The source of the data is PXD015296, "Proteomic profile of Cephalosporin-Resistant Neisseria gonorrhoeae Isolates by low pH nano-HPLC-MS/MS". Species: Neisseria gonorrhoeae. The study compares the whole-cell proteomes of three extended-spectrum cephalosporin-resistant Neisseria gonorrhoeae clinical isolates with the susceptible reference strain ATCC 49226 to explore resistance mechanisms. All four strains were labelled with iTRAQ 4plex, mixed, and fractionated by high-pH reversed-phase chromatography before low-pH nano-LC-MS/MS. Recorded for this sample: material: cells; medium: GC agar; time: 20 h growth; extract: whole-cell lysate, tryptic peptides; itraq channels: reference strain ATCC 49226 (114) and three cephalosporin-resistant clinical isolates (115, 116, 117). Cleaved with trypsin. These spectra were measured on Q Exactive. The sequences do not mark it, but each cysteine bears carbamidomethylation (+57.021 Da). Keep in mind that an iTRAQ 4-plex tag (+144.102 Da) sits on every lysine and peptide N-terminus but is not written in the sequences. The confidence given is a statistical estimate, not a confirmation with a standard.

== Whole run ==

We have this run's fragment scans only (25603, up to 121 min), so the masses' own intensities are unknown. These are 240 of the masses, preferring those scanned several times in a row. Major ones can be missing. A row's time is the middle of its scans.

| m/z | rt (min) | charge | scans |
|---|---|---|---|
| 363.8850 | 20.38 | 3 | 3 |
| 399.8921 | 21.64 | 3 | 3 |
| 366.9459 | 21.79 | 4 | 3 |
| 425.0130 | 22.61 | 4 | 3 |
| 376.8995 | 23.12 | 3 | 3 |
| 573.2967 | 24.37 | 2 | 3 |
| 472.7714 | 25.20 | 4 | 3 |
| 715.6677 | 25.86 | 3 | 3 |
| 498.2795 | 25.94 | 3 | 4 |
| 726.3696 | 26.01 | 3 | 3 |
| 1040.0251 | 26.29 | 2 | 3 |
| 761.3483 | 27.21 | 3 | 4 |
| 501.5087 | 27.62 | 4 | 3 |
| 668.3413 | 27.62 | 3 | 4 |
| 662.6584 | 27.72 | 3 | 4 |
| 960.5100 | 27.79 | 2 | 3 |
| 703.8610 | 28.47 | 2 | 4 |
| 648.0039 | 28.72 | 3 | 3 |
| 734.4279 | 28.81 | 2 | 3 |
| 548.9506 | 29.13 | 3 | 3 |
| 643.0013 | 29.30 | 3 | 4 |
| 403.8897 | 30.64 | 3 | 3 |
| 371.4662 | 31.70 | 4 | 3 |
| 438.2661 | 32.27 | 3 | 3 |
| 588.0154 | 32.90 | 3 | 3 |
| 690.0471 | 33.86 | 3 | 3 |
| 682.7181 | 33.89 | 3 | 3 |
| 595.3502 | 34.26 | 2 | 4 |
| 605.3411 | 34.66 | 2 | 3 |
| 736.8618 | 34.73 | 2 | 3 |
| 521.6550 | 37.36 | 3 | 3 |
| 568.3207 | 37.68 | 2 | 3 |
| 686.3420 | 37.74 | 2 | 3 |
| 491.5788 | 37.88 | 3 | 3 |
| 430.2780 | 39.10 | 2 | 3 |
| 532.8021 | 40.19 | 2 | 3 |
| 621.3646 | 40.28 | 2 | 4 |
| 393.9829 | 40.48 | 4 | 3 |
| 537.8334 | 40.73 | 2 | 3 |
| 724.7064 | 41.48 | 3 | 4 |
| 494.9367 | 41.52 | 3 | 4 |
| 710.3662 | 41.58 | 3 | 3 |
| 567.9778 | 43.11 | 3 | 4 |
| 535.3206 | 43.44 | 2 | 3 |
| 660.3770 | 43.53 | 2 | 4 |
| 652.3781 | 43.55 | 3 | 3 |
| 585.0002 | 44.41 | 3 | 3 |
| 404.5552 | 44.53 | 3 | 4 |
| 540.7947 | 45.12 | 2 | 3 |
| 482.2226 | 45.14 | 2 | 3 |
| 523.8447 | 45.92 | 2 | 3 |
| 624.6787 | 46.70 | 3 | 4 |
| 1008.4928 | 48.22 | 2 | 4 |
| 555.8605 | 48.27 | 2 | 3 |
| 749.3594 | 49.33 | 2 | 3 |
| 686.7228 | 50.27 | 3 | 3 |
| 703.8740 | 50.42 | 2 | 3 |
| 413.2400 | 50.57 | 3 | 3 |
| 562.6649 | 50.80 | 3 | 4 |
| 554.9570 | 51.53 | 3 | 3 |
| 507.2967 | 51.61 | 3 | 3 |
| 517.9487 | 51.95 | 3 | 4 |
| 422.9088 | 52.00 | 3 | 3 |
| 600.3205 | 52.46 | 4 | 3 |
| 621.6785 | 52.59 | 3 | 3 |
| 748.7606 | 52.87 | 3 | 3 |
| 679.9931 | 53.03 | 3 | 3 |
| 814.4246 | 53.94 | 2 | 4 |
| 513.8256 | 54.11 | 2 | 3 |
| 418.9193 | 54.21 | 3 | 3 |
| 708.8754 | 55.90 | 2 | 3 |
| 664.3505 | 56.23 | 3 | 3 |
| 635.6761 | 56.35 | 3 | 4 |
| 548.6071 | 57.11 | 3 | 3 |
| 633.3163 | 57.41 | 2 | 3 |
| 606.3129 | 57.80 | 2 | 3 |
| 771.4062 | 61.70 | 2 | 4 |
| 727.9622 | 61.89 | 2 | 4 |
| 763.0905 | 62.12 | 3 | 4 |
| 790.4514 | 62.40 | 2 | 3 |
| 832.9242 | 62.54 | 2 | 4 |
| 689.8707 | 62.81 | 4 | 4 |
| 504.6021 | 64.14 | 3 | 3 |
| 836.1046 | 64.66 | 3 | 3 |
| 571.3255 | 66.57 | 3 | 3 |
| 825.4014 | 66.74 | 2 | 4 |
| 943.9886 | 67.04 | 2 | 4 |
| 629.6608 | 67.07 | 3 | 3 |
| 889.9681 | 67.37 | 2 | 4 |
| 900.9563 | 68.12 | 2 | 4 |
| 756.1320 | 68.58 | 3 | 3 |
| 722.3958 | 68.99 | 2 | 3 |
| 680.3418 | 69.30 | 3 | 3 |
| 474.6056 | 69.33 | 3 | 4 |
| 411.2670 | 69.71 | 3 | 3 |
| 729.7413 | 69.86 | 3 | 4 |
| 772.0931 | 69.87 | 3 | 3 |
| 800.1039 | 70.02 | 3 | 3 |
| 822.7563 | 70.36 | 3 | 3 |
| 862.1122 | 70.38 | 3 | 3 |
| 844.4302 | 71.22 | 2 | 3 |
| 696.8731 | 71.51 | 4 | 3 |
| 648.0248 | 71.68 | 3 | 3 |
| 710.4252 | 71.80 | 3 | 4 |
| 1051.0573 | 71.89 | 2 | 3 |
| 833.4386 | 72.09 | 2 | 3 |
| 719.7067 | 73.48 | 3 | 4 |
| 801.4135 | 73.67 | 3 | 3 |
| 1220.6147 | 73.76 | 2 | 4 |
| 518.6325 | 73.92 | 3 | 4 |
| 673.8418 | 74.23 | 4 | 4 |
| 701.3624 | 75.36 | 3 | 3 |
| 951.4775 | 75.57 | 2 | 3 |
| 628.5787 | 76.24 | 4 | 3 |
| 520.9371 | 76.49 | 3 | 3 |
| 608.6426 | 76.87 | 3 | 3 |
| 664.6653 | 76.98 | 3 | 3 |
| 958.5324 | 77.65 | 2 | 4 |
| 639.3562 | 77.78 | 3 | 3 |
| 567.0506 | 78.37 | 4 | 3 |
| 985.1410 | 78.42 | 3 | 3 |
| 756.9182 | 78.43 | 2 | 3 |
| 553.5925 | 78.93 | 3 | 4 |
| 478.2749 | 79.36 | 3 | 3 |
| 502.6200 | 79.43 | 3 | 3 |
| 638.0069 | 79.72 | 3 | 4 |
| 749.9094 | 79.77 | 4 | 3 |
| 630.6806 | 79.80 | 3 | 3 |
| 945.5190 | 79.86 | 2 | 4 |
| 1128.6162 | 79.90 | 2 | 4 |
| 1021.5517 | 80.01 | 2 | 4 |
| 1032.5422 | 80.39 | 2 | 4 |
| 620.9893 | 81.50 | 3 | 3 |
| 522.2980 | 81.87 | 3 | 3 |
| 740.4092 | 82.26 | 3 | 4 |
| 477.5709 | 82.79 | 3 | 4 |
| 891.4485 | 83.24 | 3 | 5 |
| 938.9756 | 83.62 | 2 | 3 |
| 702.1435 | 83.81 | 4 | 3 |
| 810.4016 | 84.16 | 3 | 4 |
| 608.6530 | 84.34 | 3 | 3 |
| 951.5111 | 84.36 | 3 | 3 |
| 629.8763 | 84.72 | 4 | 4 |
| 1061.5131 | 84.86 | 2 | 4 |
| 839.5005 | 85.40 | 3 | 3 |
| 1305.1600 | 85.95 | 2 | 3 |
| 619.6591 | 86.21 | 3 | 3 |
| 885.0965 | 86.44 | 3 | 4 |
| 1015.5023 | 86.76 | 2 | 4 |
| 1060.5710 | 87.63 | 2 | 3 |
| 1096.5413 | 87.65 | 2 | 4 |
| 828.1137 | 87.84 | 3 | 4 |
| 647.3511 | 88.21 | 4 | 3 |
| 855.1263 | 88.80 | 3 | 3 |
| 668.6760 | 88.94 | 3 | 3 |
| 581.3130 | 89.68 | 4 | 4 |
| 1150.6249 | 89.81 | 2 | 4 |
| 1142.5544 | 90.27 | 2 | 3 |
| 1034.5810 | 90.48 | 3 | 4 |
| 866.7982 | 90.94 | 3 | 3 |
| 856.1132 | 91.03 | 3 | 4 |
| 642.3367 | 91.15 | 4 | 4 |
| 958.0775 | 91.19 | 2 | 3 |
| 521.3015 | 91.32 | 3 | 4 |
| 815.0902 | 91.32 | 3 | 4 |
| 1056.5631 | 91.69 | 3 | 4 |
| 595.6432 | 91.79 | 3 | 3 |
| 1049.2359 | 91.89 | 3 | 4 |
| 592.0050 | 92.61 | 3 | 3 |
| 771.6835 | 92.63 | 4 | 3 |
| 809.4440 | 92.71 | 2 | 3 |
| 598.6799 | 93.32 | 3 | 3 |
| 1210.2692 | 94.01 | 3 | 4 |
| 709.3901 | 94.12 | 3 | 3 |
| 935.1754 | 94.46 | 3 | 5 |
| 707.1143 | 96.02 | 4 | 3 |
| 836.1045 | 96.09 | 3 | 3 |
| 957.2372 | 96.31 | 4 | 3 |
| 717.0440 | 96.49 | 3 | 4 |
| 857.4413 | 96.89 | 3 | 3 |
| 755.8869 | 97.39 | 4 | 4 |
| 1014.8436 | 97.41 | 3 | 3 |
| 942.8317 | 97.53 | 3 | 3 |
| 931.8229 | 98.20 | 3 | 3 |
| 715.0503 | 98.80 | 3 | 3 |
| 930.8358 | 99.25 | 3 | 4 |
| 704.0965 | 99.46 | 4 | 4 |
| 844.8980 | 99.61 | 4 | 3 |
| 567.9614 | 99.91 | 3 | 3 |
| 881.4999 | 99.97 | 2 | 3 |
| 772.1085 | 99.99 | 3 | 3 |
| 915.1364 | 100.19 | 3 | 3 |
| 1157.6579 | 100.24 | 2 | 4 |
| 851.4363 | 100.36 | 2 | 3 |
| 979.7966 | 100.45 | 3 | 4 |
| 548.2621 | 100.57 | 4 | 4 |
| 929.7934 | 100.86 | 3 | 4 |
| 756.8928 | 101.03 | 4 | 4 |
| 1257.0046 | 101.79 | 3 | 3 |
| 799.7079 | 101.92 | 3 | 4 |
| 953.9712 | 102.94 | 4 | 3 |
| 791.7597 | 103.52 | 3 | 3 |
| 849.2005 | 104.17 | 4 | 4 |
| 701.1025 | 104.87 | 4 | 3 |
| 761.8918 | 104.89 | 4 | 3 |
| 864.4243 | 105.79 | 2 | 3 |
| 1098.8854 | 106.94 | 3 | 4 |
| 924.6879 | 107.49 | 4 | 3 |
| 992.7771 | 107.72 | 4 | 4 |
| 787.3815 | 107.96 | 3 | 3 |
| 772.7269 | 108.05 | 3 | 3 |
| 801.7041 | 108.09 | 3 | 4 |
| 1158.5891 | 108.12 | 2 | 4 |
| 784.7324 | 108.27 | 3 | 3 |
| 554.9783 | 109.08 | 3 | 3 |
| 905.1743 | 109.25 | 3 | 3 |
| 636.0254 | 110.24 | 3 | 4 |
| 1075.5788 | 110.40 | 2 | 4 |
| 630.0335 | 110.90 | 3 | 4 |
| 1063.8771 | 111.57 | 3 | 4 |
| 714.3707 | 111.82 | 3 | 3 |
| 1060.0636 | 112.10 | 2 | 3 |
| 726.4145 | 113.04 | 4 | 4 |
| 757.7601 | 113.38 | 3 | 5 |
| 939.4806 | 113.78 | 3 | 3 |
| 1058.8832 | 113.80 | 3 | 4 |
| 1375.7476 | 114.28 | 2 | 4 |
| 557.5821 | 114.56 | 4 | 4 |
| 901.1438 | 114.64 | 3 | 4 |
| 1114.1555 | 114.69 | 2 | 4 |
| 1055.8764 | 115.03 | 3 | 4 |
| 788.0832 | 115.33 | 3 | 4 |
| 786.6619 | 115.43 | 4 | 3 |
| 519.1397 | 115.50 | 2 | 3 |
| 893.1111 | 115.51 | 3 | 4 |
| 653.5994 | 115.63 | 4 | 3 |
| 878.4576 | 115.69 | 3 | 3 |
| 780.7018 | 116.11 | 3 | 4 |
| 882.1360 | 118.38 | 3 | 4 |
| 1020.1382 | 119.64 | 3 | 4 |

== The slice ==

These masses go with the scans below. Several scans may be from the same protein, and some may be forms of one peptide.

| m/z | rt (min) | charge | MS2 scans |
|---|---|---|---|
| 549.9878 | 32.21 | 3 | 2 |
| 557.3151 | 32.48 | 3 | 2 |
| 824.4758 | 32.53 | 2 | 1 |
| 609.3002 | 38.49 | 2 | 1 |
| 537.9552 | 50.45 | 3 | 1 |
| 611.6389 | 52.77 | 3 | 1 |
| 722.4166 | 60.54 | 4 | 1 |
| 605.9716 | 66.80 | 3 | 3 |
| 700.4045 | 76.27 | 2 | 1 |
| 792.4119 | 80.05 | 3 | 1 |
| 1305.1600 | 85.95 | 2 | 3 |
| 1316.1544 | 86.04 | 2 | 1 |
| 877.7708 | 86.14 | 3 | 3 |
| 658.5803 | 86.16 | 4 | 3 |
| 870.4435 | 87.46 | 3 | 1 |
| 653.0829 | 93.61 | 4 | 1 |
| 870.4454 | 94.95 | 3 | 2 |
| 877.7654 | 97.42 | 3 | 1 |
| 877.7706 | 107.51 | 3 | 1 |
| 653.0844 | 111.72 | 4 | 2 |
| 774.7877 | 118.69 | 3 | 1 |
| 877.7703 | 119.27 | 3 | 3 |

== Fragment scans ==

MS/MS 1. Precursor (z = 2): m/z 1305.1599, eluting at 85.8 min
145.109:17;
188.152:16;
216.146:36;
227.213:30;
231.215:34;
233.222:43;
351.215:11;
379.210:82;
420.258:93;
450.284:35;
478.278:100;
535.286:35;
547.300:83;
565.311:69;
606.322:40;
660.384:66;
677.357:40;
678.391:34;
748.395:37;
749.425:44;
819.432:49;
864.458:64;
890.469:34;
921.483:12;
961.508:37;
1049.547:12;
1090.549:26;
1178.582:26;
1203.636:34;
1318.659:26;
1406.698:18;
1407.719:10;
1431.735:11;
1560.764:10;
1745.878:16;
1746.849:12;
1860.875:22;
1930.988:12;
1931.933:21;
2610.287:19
First choice: AYVSLADGQELDLEAAAAAADKE
P(correct): 99%
Marked peaks: 145.109 tag ion | 188.152 a1 | 216.146 b1 | 351.215 a2 | 379.210 b2 | 420.258 y2 | 450.284 a3 | 478.278 b3 | 535.286 y3 | 547.300 b4-H2O | 565.311 b4 | 606.322 y4 | 660.384 b5-H2O | 677.357 y5 | 678.391 b5 | 748.395 y6 | 749.425 b6 | 819.432 y7 | 864.458 b7 | 890.469 y8 | 921.483 b8 | 961.508 y9 | 1049.547 b9 | 1090.549 y10 | 1178.582 b10 | 1203.636 y11 | 1318.659 y12 | 1406.698 b12 | 1431.735 y13 | 1745.878 y16 | 1931.933 y18

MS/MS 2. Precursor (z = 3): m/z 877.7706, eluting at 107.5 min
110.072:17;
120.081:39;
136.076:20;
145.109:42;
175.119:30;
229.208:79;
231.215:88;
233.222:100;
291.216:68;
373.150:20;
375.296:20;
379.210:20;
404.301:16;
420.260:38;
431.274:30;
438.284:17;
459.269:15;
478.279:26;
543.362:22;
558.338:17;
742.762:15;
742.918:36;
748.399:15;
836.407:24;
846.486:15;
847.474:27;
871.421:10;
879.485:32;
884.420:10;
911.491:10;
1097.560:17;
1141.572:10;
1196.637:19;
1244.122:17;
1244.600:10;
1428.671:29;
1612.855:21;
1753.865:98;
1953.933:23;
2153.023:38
First choice: AYVSLADGQELDLEAAAAAADKE, carrying a sodium ion in place of a proton (+21.982 Da) at an undetermined site
P(correct): 40%
Not ruled out: something unlisted - 60%
Marked peaks: 136.076 immonium Y | 145.109 tag ion | 379.210 b2 | 420.260 y2 | 478.279 b3 | 748.399 y6 | 884.420 y16++ | 1428.671 b12 | 1953.933 y18

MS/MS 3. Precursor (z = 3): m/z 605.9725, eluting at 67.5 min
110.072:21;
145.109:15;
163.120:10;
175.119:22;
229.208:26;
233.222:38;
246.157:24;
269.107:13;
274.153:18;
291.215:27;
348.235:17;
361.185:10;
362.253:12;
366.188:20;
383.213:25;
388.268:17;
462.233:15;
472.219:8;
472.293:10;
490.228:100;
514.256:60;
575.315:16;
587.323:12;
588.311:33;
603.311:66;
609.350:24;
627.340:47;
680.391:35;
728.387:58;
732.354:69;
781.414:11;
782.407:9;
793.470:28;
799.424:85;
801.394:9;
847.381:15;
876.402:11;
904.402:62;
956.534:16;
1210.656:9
First choice: ESELEN(+0.98)GIATLMHAR
P(correct): 98%
Marked peaks: 110.072 immonium H | 145.109 tag ion | 175.119 y1 | 246.157 y2 | 269.107 MH internal | 274.153 b1 | 361.185 b2 | 366.188 y3-NH3 | 383.213 y3 | 462.233 a3 | 472.219 b3-H2O | 490.228 b3 | 514.256 y4 | 575.315 a4 | 603.311 b4 | 627.340 y5 | 728.387 y6 | 732.354 b5 | 781.414 y7-H2O | 799.424 y7 | 847.381 b6 | 876.402 a7 | 904.402 b7

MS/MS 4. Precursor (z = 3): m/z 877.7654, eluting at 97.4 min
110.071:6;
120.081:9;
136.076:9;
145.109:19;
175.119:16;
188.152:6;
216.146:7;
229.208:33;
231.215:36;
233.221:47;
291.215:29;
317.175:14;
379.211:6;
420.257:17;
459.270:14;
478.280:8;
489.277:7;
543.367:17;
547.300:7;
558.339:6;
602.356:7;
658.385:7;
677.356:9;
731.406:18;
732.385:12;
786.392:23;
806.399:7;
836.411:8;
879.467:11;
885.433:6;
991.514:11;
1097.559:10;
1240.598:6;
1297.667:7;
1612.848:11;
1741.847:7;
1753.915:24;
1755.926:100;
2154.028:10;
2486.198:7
First choice: AYVSLADGQELDLEAAAAAADKE with a sodium ion in place of a proton (+21.982 Da); the site is not settled
P(correct): 40%
Not ruled out: something unlisted - 60%
Marked peaks: 136.076 immonium Y | 145.109 tag ion | 188.152 a1 | 216.146 b1 | 379.211 b2 | 420.257 y2 | 478.280 b3 | 547.300 b4-H2O | 677.356 y5 | 836.411 y15-NH3++ | 1741.847 b15 | 2154.028 y20

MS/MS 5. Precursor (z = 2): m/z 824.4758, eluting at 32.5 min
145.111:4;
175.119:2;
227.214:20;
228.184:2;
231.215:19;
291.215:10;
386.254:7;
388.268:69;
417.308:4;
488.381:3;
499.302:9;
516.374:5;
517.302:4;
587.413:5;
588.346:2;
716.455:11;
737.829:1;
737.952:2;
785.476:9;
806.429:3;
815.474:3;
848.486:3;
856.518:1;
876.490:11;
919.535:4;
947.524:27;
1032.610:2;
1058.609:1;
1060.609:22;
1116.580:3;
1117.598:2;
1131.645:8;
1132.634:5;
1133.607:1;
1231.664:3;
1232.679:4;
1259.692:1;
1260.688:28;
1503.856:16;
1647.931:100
First choice: KVAECALAEPK
P(correct): 99%
Marked peaks: 145.111 tag ion | 291.215 y1 | 388.268 y2 | 417.308 b1 | 488.381 a2 | 499.302 y3-H2O | 516.374 b2 | 587.413 b3 | 588.346 y4 | 716.455 b4 | 815.474 parent-H2O++ | 848.486 a5 | 876.490 b5 | 947.524 b6 | 1032.610 a7 | 1060.609 b7 | 1131.645 b8 | 1260.688 b9

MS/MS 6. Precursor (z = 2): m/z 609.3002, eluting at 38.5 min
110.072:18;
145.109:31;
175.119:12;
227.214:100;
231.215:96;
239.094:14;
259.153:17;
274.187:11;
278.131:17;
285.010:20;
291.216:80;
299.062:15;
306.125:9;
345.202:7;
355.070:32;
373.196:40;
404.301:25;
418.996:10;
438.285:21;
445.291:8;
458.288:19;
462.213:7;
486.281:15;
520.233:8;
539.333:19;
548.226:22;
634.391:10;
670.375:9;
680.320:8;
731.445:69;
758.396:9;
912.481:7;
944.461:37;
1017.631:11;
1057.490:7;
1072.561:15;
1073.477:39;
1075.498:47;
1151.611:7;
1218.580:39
First choice: CN(+0.98)QMTFK
P(correct): 90%
Not ruled out: CNQ(+0.98)MTFK - 5%
Same sequence; the site is what is uncertain.
Marked peaks for the leading candidate: 145.109 tag ion | 274.187 y1-NH3 | 291.216 y1 | 438.285 y2 | 520.233 a3 | 539.333 y3 | 548.226 b3 | 670.375 y4

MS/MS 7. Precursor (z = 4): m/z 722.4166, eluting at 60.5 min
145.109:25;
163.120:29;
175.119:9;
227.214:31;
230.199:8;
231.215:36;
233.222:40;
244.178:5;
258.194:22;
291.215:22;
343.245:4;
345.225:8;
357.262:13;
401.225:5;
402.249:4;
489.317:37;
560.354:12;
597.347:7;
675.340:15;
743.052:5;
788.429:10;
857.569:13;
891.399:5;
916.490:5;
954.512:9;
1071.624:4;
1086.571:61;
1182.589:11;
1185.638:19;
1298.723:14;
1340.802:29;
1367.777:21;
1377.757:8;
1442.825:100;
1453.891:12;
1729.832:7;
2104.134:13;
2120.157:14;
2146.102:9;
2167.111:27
First choice: VVLEKPLGTDLASSKQINTDVAR
P(correct): 90%
Marked peaks: 145.109 tag ion | 175.119 y1 | 244.178 b1 | 343.245 b2 | 345.225 y3 | 675.340 y6 | 788.429 y7 | 857.569 b5 | 916.490 y8 | 1340.802 b10 | 1453.891 b11

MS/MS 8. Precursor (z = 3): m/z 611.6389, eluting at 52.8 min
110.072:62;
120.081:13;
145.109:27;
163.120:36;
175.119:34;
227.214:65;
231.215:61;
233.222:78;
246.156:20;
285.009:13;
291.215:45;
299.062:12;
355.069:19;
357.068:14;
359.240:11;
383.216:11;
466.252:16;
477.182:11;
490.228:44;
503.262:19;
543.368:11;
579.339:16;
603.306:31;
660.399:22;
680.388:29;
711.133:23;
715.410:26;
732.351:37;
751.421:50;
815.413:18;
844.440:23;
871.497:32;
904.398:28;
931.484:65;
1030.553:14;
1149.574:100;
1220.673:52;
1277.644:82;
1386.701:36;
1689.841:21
First choice: ESELEN(+0.98)GIATLM(+15.99)HAR via the M+1 peak
P(correct): 90%
Marked peaks: 110.072 immonium H | 145.109 tag ion | 175.119 y1 | 246.156 y2 | 383.216 y3 | 466.252 y4-CH4SO | 490.228 b3 | 579.339 y5-CH4SO | 603.306 b4 | 680.388 y6-CH4SO | 732.351 b5 | 751.421 y7-CH4SO | 815.413 y7 | 904.398 b7

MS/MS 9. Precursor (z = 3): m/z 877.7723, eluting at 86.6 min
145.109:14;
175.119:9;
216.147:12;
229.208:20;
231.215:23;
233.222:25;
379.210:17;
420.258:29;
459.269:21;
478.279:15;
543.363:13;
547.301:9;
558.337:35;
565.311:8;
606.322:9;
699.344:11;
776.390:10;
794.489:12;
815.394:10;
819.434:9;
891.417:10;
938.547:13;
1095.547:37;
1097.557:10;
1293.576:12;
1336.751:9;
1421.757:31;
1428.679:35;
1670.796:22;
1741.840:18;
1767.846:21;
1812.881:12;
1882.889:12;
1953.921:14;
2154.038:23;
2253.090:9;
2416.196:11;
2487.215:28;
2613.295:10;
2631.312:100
Relative to scan 1, the neutral mass is about 21.99 Da heavier. Recurring here: scan 1's b1, b2, b3, b4, y2, y4 and y7. Moved by the same mass: scan 1's b12 to 1428.679, y16 to 1767.846, y18 to 1953.921.
First choice: AYVSLADGQELDLEAAAAAADKE and a sodium ion in place of a proton (+21.982 Da), position not fixed by the fragments
P(correct): 90%
Marked peaks: 145.109 tag ion | 216.147 b1 | 379.210 b2 | 420.258 y2 | 459.269 ADK internal | 478.279 b3 | 547.301 b4-H2O | 565.311 b4 | 606.322 y4 | 819.434 y7 | 1428.679 b12 | 1670.796 b14 | 1741.840 b15 | 1767.846 y16 | 1812.881 b16 | 1882.889 y17 | 1953.921 y18 | 2154.038 y20 | 2253.090 y21 | 2631.312 parent

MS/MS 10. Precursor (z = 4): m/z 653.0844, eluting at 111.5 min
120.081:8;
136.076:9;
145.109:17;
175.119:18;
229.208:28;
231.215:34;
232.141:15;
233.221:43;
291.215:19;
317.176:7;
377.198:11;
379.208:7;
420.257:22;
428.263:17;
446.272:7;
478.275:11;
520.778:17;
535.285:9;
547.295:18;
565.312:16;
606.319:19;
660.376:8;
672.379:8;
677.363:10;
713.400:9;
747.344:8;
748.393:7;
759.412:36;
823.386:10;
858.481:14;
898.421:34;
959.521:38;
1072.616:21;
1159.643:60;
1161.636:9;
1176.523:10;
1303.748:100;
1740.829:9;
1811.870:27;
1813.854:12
The same neutral mass as scan 1, at another charge, but 26 min later. Shared peaks include scan 1's b2, b3, b4, y2, y3, y4, y5 and y6.
First choice: AYVSLADGQELDLEAAAAAADKE
P(correct): 90%
Marked peaks: 136.076 immonium Y | 145.109 tag ion | 379.208 b2 | 420.257 y2 | 478.275 b3 | 535.285 y3 | 547.295 b4-H2O | 565.312 b4 | 606.319 y4 | 660.376 b5-H2O | 677.363 y5 | 748.393 y6

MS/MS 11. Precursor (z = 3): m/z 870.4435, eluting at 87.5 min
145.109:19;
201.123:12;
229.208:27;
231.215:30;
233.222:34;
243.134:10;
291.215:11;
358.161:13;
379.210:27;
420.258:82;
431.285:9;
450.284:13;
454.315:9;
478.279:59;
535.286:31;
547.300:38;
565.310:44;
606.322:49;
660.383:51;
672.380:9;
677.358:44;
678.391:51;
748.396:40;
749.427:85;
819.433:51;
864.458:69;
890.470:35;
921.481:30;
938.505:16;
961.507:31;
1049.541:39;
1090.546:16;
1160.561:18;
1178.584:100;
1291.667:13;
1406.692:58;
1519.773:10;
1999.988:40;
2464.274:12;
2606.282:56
The same neutral mass as scan 10, in a different charge state, but 24 min earlier. The peaks in common include scan 10's b2, b3, b4, y2, y3, y4, y5 and y6.
First choice: AYVSLADGQELDLEAAAAAADKE
P(correct): 99%
Marked peaks: 145.109 tag ion | 201.123 SL internal | 243.134 EL internal | 358.161 ELD internal | 379.210 b2 | 420.258 y2 | 450.284 a3 | 478.279 b3 | 535.286 y3 | 547.300 b4-H2O | 565.310 b4 | 606.322 y4 | 660.383 b5-H2O | 677.358 y5 | 678.391 b5 | 748.396 y6 | 749.427 b6 | 819.433 y7 | 864.458 b7 | 890.470 y8 | 921.481 b8 | 961.507 y9 | 1049.541 b9 | 1090.546 y10 | 1160.561 b10-H2O | 1178.584 b10 | 1291.667 b11 | 1406.692 b12 | 1519.773 b13

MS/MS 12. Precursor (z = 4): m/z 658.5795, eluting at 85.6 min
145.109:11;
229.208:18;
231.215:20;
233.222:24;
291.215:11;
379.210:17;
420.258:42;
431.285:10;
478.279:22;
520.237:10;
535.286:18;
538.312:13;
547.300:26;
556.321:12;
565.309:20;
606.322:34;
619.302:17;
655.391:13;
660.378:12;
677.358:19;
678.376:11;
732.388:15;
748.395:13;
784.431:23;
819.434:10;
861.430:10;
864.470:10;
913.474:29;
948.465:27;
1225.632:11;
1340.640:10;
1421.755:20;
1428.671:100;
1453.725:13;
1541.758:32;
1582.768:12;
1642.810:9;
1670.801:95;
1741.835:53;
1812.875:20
The same neutral mass as scan 9, in a different charge state. The peaks in common include that scan's b4, b12, b14, b15, b16, y2, y4 and y7.
First choice: AYVSLADGQELDLEAAAAAADKE, carrying a sodium ion in place of a proton (+21.982 Da) at an undetermined site
P(correct): 90%
Marked peaks: 145.109 tag ion | 379.210 b2 | 420.258 y2 | 478.279 b3 | 535.286 y3 | 547.300 b4-H2O | 565.309 b4 | 606.322 y4 | 660.378 b5-H2O | 677.358 y5 | 748.395 y6 | 819.434 y7 | 1340.640 y12 | 1428.671 b12 | 1453.725 y13 | 1541.758 b13 | 1582.768 y14 | 1642.810 a14 | 1670.801 b14 | 1741.835 b15 | 1812.875 b16

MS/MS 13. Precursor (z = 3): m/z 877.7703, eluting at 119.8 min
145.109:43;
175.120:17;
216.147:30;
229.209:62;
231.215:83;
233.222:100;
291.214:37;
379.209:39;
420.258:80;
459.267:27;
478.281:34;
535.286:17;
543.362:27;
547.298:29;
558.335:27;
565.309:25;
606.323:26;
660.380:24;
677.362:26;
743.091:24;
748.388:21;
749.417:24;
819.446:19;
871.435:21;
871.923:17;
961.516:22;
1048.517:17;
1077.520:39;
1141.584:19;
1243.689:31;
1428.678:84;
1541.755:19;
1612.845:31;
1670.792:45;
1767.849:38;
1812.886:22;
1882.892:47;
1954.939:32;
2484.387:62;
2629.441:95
Same neutral mass as scan 12, at another charge, but 34 min later. Recurring here: that scan's b14, b16, y2, y3, y4, y5, y6 and y7.
First choice: AYVSLADGQELDLEAAAAAADKE plus a sodium ion in place of a proton (+21.982 Da), site not determined
P(correct): 90%
Marked peaks: 145.109 tag ion | 216.147 b1 | 379.209 b2 | 420.258 y2 | 459.267 ADK internal | 478.281 b3 | 535.286 y3 | 547.298 b4-H2O | 565.309 b4 | 606.323 y4 | 660.380 b5-H2O | 677.362 y5 | 748.388 y6 | 749.417 b6 | 819.446 y7 | 961.516 y9 | 1077.520 y20++ | 1428.678 b12 | 1541.755 b13 | 1670.792 b14 | 1767.849 y16 | 1812.886 b16 | 1882.892 y17 | 1954.939 b18

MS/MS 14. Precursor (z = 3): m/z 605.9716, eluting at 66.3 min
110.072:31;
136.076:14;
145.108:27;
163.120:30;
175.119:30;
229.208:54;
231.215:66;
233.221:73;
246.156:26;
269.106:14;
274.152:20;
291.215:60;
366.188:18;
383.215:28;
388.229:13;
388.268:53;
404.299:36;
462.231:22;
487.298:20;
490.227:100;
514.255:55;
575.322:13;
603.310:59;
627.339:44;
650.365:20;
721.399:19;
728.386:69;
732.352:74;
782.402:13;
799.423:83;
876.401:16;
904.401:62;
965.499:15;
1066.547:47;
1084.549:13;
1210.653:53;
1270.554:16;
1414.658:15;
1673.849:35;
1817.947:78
Same precursor as scan 3. Recurring here: that scan's b7, y1, y2, y3, y4, y5, y6 and y7.
First choice: ESELEN(+0.98)GIATLMHAR
P(correct): 90%
Marked peaks: 110.072 immonium H | 145.108 tag ion | 175.119 y1 | 246.156 y2 | 269.106 MH internal | 274.152 b1 | 366.188 y3-NH3 | 383.215 y3 | 462.231 a3 | 490.227 b3 | 514.255 y4 | 603.310 b4 | 627.339 y5 | 728.386 y6 | 732.352 b5 | 782.402 y7-NH3 | 799.423 y7 | 876.401 a7 | 904.401 b7 | 1066.547 y10-H2O | 1084.549 y10

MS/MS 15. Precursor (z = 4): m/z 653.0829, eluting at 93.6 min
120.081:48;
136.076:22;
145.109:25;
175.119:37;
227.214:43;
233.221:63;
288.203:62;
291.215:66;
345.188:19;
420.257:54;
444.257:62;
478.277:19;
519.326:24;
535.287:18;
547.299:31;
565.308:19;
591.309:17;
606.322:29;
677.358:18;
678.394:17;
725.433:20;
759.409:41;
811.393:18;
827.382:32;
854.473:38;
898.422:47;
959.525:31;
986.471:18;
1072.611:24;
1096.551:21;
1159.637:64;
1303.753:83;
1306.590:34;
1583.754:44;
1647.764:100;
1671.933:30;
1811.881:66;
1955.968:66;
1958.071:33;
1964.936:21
Same neutral mass as scan 1, at another charge, but 8 min later. Recurring here: that scan's b3, b4, b5, y2, y3, y4 and y5.
First choice: AYVSLADGQELDLEAAAAAADKE
P(correct): 90%
Marked peaks: 136.076 immonium Y | 145.109 tag ion | 420.257 y2 | 478.277 b3 | 535.287 y3 | 547.299 b4-H2O | 565.308 b4 | 606.322 y4 | 677.358 y5 | 678.394 b5

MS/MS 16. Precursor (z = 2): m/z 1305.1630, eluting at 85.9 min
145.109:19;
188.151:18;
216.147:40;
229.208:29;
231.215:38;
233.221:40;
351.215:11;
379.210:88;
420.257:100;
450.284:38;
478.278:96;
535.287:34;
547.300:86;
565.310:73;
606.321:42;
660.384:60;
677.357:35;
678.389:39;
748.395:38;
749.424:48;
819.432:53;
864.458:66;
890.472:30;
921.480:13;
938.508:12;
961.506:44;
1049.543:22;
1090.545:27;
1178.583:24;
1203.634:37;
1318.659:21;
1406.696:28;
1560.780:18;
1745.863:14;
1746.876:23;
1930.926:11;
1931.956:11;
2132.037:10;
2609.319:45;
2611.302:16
The same neutral mass as scan 11, in a different charge state, but 2 min earlier. The peaks in common include that scan's y3, y4, y5, y6, y7, y8, y9 and y10.
First choice: AYVSLADGQELDLEAAAAAADKE
P(correct): 99%
Marked peaks: 145.109 tag ion | 188.151 a1 | 216.147 b1 | 351.215 a2 | 379.210 b2 | 420.257 y2 | 450.284 a3 | 478.278 b3 | 535.287 y3 | 547.300 b4-H2O | 565.310 b4 | 606.321 y4 | 660.384 b5-H2O | 677.357 y5 | 678.389 b5 | 748.395 y6 | 749.424 b6 | 819.432 y7 | 864.458 b7 | 890.472 y8 | 921.480 b8 | 961.506 y9 | 1049.543 b9 | 1090.545 y10 | 1178.583 b10 | 1203.634 y11 | 1318.659 y12 | 1406.696 b12 | 1560.780 y14 | 1745.863 y16 | 1746.876 y16 13C | 2132.037 y20 | 2609.319 parent

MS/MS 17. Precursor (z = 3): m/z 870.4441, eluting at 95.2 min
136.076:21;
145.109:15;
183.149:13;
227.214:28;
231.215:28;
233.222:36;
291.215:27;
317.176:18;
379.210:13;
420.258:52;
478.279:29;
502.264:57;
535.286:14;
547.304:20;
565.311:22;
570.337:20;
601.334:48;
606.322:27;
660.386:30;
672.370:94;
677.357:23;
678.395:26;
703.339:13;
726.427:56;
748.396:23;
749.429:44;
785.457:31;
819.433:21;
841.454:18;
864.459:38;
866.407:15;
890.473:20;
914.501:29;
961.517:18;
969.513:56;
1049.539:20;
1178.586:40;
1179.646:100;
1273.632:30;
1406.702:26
The same neutral mass as scan 16, in a different charge state, but 9 min later. Shared peaks include that scan's y2, y3, y4, y5, y6, y7, y8 and y9.
First choice: AYVSLADGQELDLEAAAAAADKE
P(correct): 99%
Marked peaks: 136.076 immonium Y | 145.109 tag ion | 379.210 b2 | 420.258 y2 | 478.279 b3 | 535.286 y3 | 547.304 b4-H2O | 565.311 b4 | 606.322 y4 | 660.386 b5-H2O | 677.357 y5 | 678.395 b5 | 748.396 y6 | 749.429 b6 | 819.433 y7 | 864.459 b7 | 890.473 y8 | 961.517 y9 | 1049.539 b9 | 1178.586 b10 | 1406.702 b12

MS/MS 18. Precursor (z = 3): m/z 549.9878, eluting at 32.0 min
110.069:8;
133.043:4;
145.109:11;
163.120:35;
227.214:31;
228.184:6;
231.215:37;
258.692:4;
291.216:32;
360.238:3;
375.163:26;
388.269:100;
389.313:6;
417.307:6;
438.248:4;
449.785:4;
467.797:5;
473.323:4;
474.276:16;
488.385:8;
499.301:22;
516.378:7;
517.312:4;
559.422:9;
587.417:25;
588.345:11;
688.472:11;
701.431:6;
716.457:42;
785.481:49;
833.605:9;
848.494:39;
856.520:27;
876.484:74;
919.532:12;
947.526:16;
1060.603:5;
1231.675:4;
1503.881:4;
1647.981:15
Same neutral mass as scan 5, at another charge. Recurring here: that scan's b3, b4, b5, b6, b7, y1, y2 and y4.
First choice: KVAECALAEPK
P(correct): 99%
Marked peaks: 133.043 immonium C(cam) | 145.109 tag ion | 258.692 b2++ | 291.216 y1 | 388.269 y2 | 389.313 a1 | 417.307 b1 | 488.385 a2 | 499.301 y3-H2O | 516.378 b2 | 517.312 y3 | 559.422 a3 | 587.417 b3 | 588.345 y4 | 701.431 y5 | 716.457 b4 | 848.494 a5 | 876.484 b5 | 919.532 a6 | 947.526 b6 | 1060.603 b7

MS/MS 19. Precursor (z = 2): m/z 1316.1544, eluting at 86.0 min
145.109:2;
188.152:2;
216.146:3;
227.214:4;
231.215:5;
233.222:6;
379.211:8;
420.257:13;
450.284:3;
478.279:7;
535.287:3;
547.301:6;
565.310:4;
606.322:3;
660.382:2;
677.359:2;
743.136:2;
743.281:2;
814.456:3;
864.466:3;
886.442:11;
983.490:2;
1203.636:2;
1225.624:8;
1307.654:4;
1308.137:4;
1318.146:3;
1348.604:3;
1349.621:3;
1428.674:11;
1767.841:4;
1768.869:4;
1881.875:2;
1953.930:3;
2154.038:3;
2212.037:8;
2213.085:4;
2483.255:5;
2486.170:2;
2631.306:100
Same neutral mass as scan 9, in a different charge state. A modification may sit on another residue here, which would move the fragments between the two sites. The peaks in common include that scan's b2, b3, b4, y2, y4, y16, y18 and y20.
First choice: AYVSLADGQELDLEAAAAAADKE with a sodium ion in place of a proton (+21.982 Da) (unlocalised)
P(correct): 90%
Marked peaks: 145.109 tag ion | 188.152 a1 | 216.146 b1 | 379.211 b2 | 420.257 y2 | 450.284 a3 | 478.279 b3 | 535.287 y3 | 547.301 b4-H2O | 565.310 b4 | 606.322 y4 | 660.382 b5-H2O | 677.359 y5 | 864.466 b7 | 1225.624 y11 | 1307.654 parent-NH3++ | 1767.841 y16 | 1953.930 y18 | 2154.038 y20 | 2212.037 b21 | 2631.306 parent

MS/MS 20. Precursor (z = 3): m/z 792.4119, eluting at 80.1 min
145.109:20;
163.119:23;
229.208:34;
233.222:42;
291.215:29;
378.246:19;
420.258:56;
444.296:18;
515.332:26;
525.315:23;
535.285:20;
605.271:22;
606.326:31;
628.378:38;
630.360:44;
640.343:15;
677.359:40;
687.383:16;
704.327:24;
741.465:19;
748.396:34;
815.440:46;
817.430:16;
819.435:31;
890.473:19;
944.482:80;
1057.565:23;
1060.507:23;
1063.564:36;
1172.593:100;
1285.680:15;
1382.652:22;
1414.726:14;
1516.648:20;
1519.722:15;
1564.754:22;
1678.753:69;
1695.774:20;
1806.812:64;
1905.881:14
Against scan 15, this peptide measures about 234.09 Da lighter. The peaks in common include that scan's y2, y3, y4 and y5. Shifted by that mass: scan 15's b5 to 444.296 (b3 here).
First choice: VSLADGQELDLEAAAAAADKE
P(correct): 99%
Marked peaks: 145.109 tag ion | 420.258 y2 | 444.296 b3 | 515.332 b4 | 535.285 y3 | 606.326 y4 | 630.360 b5 | 677.359 y5 | 687.383 b6 | 748.396 y6 | 815.440 b7 | 819.435 y7 | 890.473 y8 | 944.482 b8 | 1057.565 b9 | 1172.593 b10 | 1285.680 b11 | 1414.726 b12

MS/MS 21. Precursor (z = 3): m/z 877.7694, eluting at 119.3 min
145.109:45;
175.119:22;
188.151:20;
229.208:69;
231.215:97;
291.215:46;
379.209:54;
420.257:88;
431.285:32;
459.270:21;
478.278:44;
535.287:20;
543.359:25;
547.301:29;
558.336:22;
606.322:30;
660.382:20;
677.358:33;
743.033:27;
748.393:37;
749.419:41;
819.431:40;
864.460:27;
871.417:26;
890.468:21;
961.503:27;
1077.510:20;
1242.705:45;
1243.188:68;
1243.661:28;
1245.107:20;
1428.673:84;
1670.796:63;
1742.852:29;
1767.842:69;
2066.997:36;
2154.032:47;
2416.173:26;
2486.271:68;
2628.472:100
The same neutral mass as scan 12, in a different charge state, but 34 min later. A modification may sit on another residue here, which would move the fragments between the two sites. Shared peaks include that scan's b3, b14, y2, y3, y4, y5, y6 and y7.
First choice: AYVSLADGQELDLEAAAAAADKE and a sodium ion in place of a proton (+21.982 Da), position not fixed by the fragments
P(correct): 90%
Marked peaks: 145.109 tag ion | 188.151 a1 | 379.209 b2 | 420.257 y2 | 459.270 ADK internal | 478.278 b3 | 535.287 y3 | 547.301 b4-H2O | 606.322 y4 | 660.382 b5-H2O | 677.358 y5 | 748.393 y6 | 819.431 y7 | 864.460 b7 | 890.468 y8 | 961.503 y9 | 1077.510 y20++ | 1670.796 b14 | 1767.842 y16 | 2066.997 y19 | 2154.032 y20 | 2416.173 y22

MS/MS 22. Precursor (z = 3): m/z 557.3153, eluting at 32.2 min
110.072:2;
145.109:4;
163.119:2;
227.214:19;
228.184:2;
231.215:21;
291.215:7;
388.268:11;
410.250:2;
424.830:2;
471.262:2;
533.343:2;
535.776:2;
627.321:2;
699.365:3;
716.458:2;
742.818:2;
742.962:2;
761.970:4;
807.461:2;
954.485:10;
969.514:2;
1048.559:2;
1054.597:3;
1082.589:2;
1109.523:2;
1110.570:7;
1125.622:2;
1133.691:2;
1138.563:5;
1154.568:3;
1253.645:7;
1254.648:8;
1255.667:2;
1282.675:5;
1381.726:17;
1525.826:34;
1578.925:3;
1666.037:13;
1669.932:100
First choice: unidentified

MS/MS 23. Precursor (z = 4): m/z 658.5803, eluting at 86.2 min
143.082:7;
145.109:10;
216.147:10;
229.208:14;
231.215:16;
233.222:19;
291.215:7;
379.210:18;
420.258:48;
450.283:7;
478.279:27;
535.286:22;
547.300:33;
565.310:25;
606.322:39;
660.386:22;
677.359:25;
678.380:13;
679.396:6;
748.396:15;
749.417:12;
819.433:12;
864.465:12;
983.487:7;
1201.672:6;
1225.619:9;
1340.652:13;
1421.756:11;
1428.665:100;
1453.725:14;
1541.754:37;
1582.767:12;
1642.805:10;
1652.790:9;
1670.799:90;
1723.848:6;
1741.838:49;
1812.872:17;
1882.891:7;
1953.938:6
The same neutral mass as scan 19, at another charge and at about the same time. The peaks in common include scan 19's b3, b4, b7, y2, y3, y4, y5 and y11.
First choice: AYVSLADGQELDLEAAAAAADKE + a sodium ion in place of a proton (+21.982 Da) (site open)
P(correct): 90%
Marked peaks: 143.082 AA internal | 145.109 tag ion | 216.147 b1 | 379.210 b2 | 420.258 y2 | 450.283 a3 | 478.279 b3 | 535.286 y3 | 547.300 b4-H2O | 565.310 b4 | 606.322 y4 | 660.386 b5-H2O | 677.359 y5 | 748.396 y6 | 819.433 y7 | 864.465 b7 | 1225.619 y11 | 1340.652 y12 | 1453.725 y13 | 1582.767 y14 | 1642.805 a14 | 1652.790 b14-H2O | 1670.799 b14 | 1741.838 b15 | 1812.872 b16 | 1882.891 y17

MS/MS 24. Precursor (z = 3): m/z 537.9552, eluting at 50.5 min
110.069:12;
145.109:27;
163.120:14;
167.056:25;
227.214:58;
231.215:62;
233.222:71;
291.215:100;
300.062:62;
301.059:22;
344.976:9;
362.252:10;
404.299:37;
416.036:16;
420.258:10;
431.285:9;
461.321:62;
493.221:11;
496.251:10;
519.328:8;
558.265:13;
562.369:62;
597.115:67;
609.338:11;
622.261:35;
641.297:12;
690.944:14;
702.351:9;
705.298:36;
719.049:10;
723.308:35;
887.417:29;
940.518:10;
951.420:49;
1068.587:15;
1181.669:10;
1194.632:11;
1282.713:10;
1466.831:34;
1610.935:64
First choice: M(+15.99)NSETLDVTGLK
P(correct): 99%
Marked peaks: 145.109 tag ion | 291.215 y1 | 404.299 y2 | 461.321 y3 | 493.221 b3 | 558.265 b4-CH4SO | 562.369 y4 | 622.261 b4 | 705.298 b5-H2O | 723.308 b5 | 887.417 b7-CH4SO | 951.420 b7

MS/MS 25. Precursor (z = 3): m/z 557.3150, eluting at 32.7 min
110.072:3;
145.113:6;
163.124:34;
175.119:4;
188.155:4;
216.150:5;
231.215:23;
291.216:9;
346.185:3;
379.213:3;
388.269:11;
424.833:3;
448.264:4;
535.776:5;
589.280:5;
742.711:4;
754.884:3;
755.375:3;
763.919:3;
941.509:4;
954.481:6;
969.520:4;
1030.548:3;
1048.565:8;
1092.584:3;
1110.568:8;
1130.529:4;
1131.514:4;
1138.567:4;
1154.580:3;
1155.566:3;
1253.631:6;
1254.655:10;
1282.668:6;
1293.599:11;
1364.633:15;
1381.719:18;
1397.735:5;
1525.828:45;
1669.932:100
First choice: KVAECALAEPK plus a sodium ion in place of a proton (+21.982 Da), site not determined
P(correct): 40%
Not ruled out: something unlisted - 60%
Marked peaks: 291.216 y1 | 388.269 y2 | 941.509 a6 | 969.520 b6 | 1154.580 y9 | 1253.631 y10 | 1282.668 b9 | 1669.932 parent

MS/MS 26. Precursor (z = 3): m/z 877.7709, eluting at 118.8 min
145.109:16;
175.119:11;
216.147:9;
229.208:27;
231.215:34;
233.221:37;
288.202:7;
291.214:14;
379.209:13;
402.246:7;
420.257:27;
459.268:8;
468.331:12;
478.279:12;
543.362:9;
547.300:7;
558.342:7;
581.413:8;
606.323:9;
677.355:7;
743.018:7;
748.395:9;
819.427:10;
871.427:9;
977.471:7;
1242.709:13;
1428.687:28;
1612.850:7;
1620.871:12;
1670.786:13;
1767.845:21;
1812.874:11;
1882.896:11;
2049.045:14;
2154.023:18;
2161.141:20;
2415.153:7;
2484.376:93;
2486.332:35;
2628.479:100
Same neutral mass as scan 23, at another charge, but 33 min later. A modification may sit on another residue here, which would move the fragments between the two sites. The peaks in common include scan 23's b14, b16, y2, y4, y5, y6, y7 and y17.
First choice: AYVSLADGQELDLEAAAAAADKE with a sodium ion in place of a proton (+21.982 Da); the site is not settled
P(correct): 90%
Marked peaks: 145.109 tag ion | 216.147 b1 | 379.209 b2 | 402.246 y2-H2O | 420.257 y2 | 459.268 ADK internal | 478.279 b3 | 547.300 b4-H2O | 606.323 y4 | 677.355 y5 | 748.395 y6 | 819.427 y7 | 977.471 y18++ | 1428.687 b12 | 1670.786 b14 | 1767.845 y16 | 1812.874 b16 | 1882.896 y17 | 2154.023 y20

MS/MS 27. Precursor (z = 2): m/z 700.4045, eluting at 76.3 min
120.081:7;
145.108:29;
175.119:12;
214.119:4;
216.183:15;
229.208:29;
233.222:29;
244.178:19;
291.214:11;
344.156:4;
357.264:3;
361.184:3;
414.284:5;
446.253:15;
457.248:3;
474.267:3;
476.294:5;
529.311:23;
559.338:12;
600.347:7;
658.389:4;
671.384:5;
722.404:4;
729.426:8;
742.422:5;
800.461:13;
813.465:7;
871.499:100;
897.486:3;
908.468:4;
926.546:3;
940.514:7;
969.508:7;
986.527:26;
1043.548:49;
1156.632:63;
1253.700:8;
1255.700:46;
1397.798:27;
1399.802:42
First choice: VLGN(+0.98)AAAALLGER
P(correct): 99%
Marked peaks: 145.108 tag ion | 175.119 y1 | 214.119 AAA internal | 216.183 a1 | 244.178 b1 | 344.156 y3-NH3 | 357.264 b2 | 361.184 y3 | 414.284 b3 | 474.267 y4 | 529.311 b4 | 600.347 b5 | 658.389 y6 | 671.384 b6 | 729.426 y7 | 742.422 b7 | 800.461 y8 | 813.465 b8 | 871.499 y9 | 926.546 b9 | 969.508 y10-NH3 | 986.527 y10 | 1043.548 y11 | 1156.632 y12 | 1399.802 parent

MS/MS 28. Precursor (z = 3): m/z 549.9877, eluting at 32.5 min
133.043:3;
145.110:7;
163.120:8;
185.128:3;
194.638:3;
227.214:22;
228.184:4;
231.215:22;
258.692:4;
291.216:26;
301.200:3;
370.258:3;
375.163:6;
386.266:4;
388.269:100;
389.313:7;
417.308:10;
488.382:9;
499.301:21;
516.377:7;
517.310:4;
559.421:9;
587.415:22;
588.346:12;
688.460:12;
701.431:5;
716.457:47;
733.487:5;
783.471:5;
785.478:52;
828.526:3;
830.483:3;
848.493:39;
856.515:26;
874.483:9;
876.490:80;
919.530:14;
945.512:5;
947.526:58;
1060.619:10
Same precursor as scan 18. The peaks in common include scan 18's b5, b6, b7, y1, y2, y3, y4 and y5.
First choice: KVAECALAEPK
P(correct): 99%
Marked peaks: 133.043 immonium C(cam) | 145.110 tag ion | 185.128 AL internal | 194.638 y2++ | 258.692 b2++ | 291.216 y1 | 370.258 y2-H2O | 388.269 y2 | 389.313 a1 | 417.308 b1 | 488.382 a2 | 499.301 y3-H2O | 516.377 b2 | 517.310 y3 | 559.421 a3 | 587.415 b3 | 588.346 y4 | 688.460 a4 | 701.431 y5 | 716.457 b4 | 848.493 a5 | 876.490 b5 | 919.530 a6 | 947.526 b6 | 1060.619 b7

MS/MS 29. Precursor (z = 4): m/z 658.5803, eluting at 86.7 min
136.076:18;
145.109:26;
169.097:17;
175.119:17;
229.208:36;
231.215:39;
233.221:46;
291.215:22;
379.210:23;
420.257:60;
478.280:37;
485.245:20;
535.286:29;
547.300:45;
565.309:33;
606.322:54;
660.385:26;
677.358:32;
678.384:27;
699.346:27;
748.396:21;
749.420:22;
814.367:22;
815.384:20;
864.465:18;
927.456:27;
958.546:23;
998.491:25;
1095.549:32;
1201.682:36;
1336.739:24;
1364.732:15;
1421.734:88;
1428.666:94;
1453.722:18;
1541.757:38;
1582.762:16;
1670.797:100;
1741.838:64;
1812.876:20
The same precursor as scan 23. A modification may sit on another residue here, which would move the fragments between the two sites. Shared peaks include scan 23's b16, y2, y3, y4, y5, y6, y13 and y14.
First choice: AYVSLADGQELDLEAAAAAADKE with a sodium ion in place of a proton (+21.982 Da); the site is not settled
P(correct): 90%
Marked peaks: 136.076 immonium Y | 145.109 tag ion | 379.210 b2 | 420.257 y2 | 478.280 b3 | 535.286 y3 | 547.300 b4-H2O | 565.309 b4 | 606.322 y4 | 660.385 b5-H2O | 677.358 y5 | 748.396 y6 | 864.465 b7 | 1428.666 b12 | 1453.722 y13 | 1541.757 b13 | 1582.762 y14 | 1670.797 b14 | 1741.838 b15 | 1812.876 b16

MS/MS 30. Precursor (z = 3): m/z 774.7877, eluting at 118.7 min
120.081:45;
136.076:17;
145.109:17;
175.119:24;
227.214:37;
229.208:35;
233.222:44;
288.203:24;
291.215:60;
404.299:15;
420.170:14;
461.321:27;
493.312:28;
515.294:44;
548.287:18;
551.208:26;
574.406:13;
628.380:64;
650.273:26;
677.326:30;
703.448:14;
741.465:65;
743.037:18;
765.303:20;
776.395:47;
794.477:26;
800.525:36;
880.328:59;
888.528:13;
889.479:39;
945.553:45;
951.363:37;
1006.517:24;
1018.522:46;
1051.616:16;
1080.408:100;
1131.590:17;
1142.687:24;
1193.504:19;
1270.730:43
First choice: AAVELLFGVQVASVTTVTTK
P(correct): 90%
Marked peaks: 120.081 immonium F | 145.109 tag ion | 291.215 y1 | 493.312 y3 | 515.294 b4 | 628.380 b5 | 741.465 b6 | 794.477 y6 | 888.528 b7 | 945.553 b8 | 1051.616 y9
Further peaks fit a co-eluting peptide: CDMVDDAELLELVEMEIR (3+), giving 175.119 y1 | 288.203 y2 | 420.170 b2 | 548.287 y4 | 551.208 b3 | 650.273 b4 | 677.326 y5 | 765.303 b5 | 776.395 y6 | 880.328 b6 | 889.479 y7 | 951.363 b7 | 1018.522 y8 | 1080.408 b8

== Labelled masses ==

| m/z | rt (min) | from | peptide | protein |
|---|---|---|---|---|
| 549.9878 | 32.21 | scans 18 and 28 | KVAECALAEPK | yebK |
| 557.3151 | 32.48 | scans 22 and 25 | KVAECALAEPK + a sodium ion in place of a proton (+21.982 Da) (site open) (only a guess) | yebK, if the peptide is right |
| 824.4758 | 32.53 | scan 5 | KVAECALAEPK | yebK |
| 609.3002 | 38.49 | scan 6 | CN(+0.98)QMTFK (site uncertain) | rplW |
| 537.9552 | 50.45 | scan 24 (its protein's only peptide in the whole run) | M(+15.99)NSETLDVTGLK | tusA (rests on one peptide) |
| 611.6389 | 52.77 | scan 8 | ESELEN(+0.98)GIATLM(+15.99)HAR via the M+1 peak | yebK |
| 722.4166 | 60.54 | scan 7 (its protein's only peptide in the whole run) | VVLEKPLGTDLASSKQINTDVAR | Glucose-6-phosphate dehydrogenase (A0A378VWZ3) (rests on one peptide) |
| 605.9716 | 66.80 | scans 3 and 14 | ESELEN(+0.98)GIATLMHAR | yebK |
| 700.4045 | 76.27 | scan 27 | VLGN(+0.98)AAAALLGER | yebK |
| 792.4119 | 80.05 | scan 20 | VSLADGQELDLEAAAAAADKE | rplW |
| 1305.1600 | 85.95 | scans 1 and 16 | AYVSLADGQELDLEAAAAAADKE | rplW |
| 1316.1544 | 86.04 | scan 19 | AYVSLADGQELDLEAAAAAADKE, carrying a sodium ion in place of a proton (+21.982 Da) at an undetermined site | rplW |
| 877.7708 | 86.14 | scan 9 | AYVSLADGQELDLEAAAAAADKE plus a sodium ion in place of a proton (+21.982 Da), site not determined | rplW |
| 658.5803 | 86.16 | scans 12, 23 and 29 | AYVSLADGQELDLEAAAAAADKE and a sodium ion in place of a proton (+21.982 Da), position not fixed by the fragments | rplW |
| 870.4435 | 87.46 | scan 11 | AYVSLADGQELDLEAAAAAADKE | rplW |
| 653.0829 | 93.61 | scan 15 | AYVSLADGQELDLEAAAAAADKE | rplW |
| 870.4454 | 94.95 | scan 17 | AYVSLADGQELDLEAAAAAADKE | rplW |
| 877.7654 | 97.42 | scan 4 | AYVSLADGQELDLEAAAAAADKE, carrying a sodium ion in place of a proton (+21.982 Da) at an undetermined site (only a guess) | rplW, if the peptide is right |
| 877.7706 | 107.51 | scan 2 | AYVSLADGQELDLEAAAAAADKE with a sodium ion in place of a proton (+21.982 Da); the site is not settled (only a guess) | rplW, if the peptide is right |
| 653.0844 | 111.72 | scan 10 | AYVSLADGQELDLEAAAAAADKE | rplW |
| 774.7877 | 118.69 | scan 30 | AAVELLFGVQVASVTTVTTK | rplW |
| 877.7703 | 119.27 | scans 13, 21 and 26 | AYVSLADGQELDLEAAAAAADKE, carrying a sodium ion in place of a proton (+21.982 Da) at an undetermined site | rplW |

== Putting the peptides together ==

- Scans 1, 6, 9, 10, 11, 12, 13, 15, 16, 17, 19, 20, 21, 23, 26, 29 and 30: 4 peptides of Large ribosomal subunit protein uL23 (rplW, B4RQY0). These scans cover residues 16-22, 34-53 and 72-94 of its 94 residues. Scans 2 and 4 may belong here too.
- Scans 3, 5, 8, 14, 18, 27 and 28: 3 peptides of DNA-binding transcriptional regulator (yebK, A0A1D3F3K7). These scans cover residues 18-28, 97-109 and 114-128 of its 282 residues. Scan 25 may belong here too.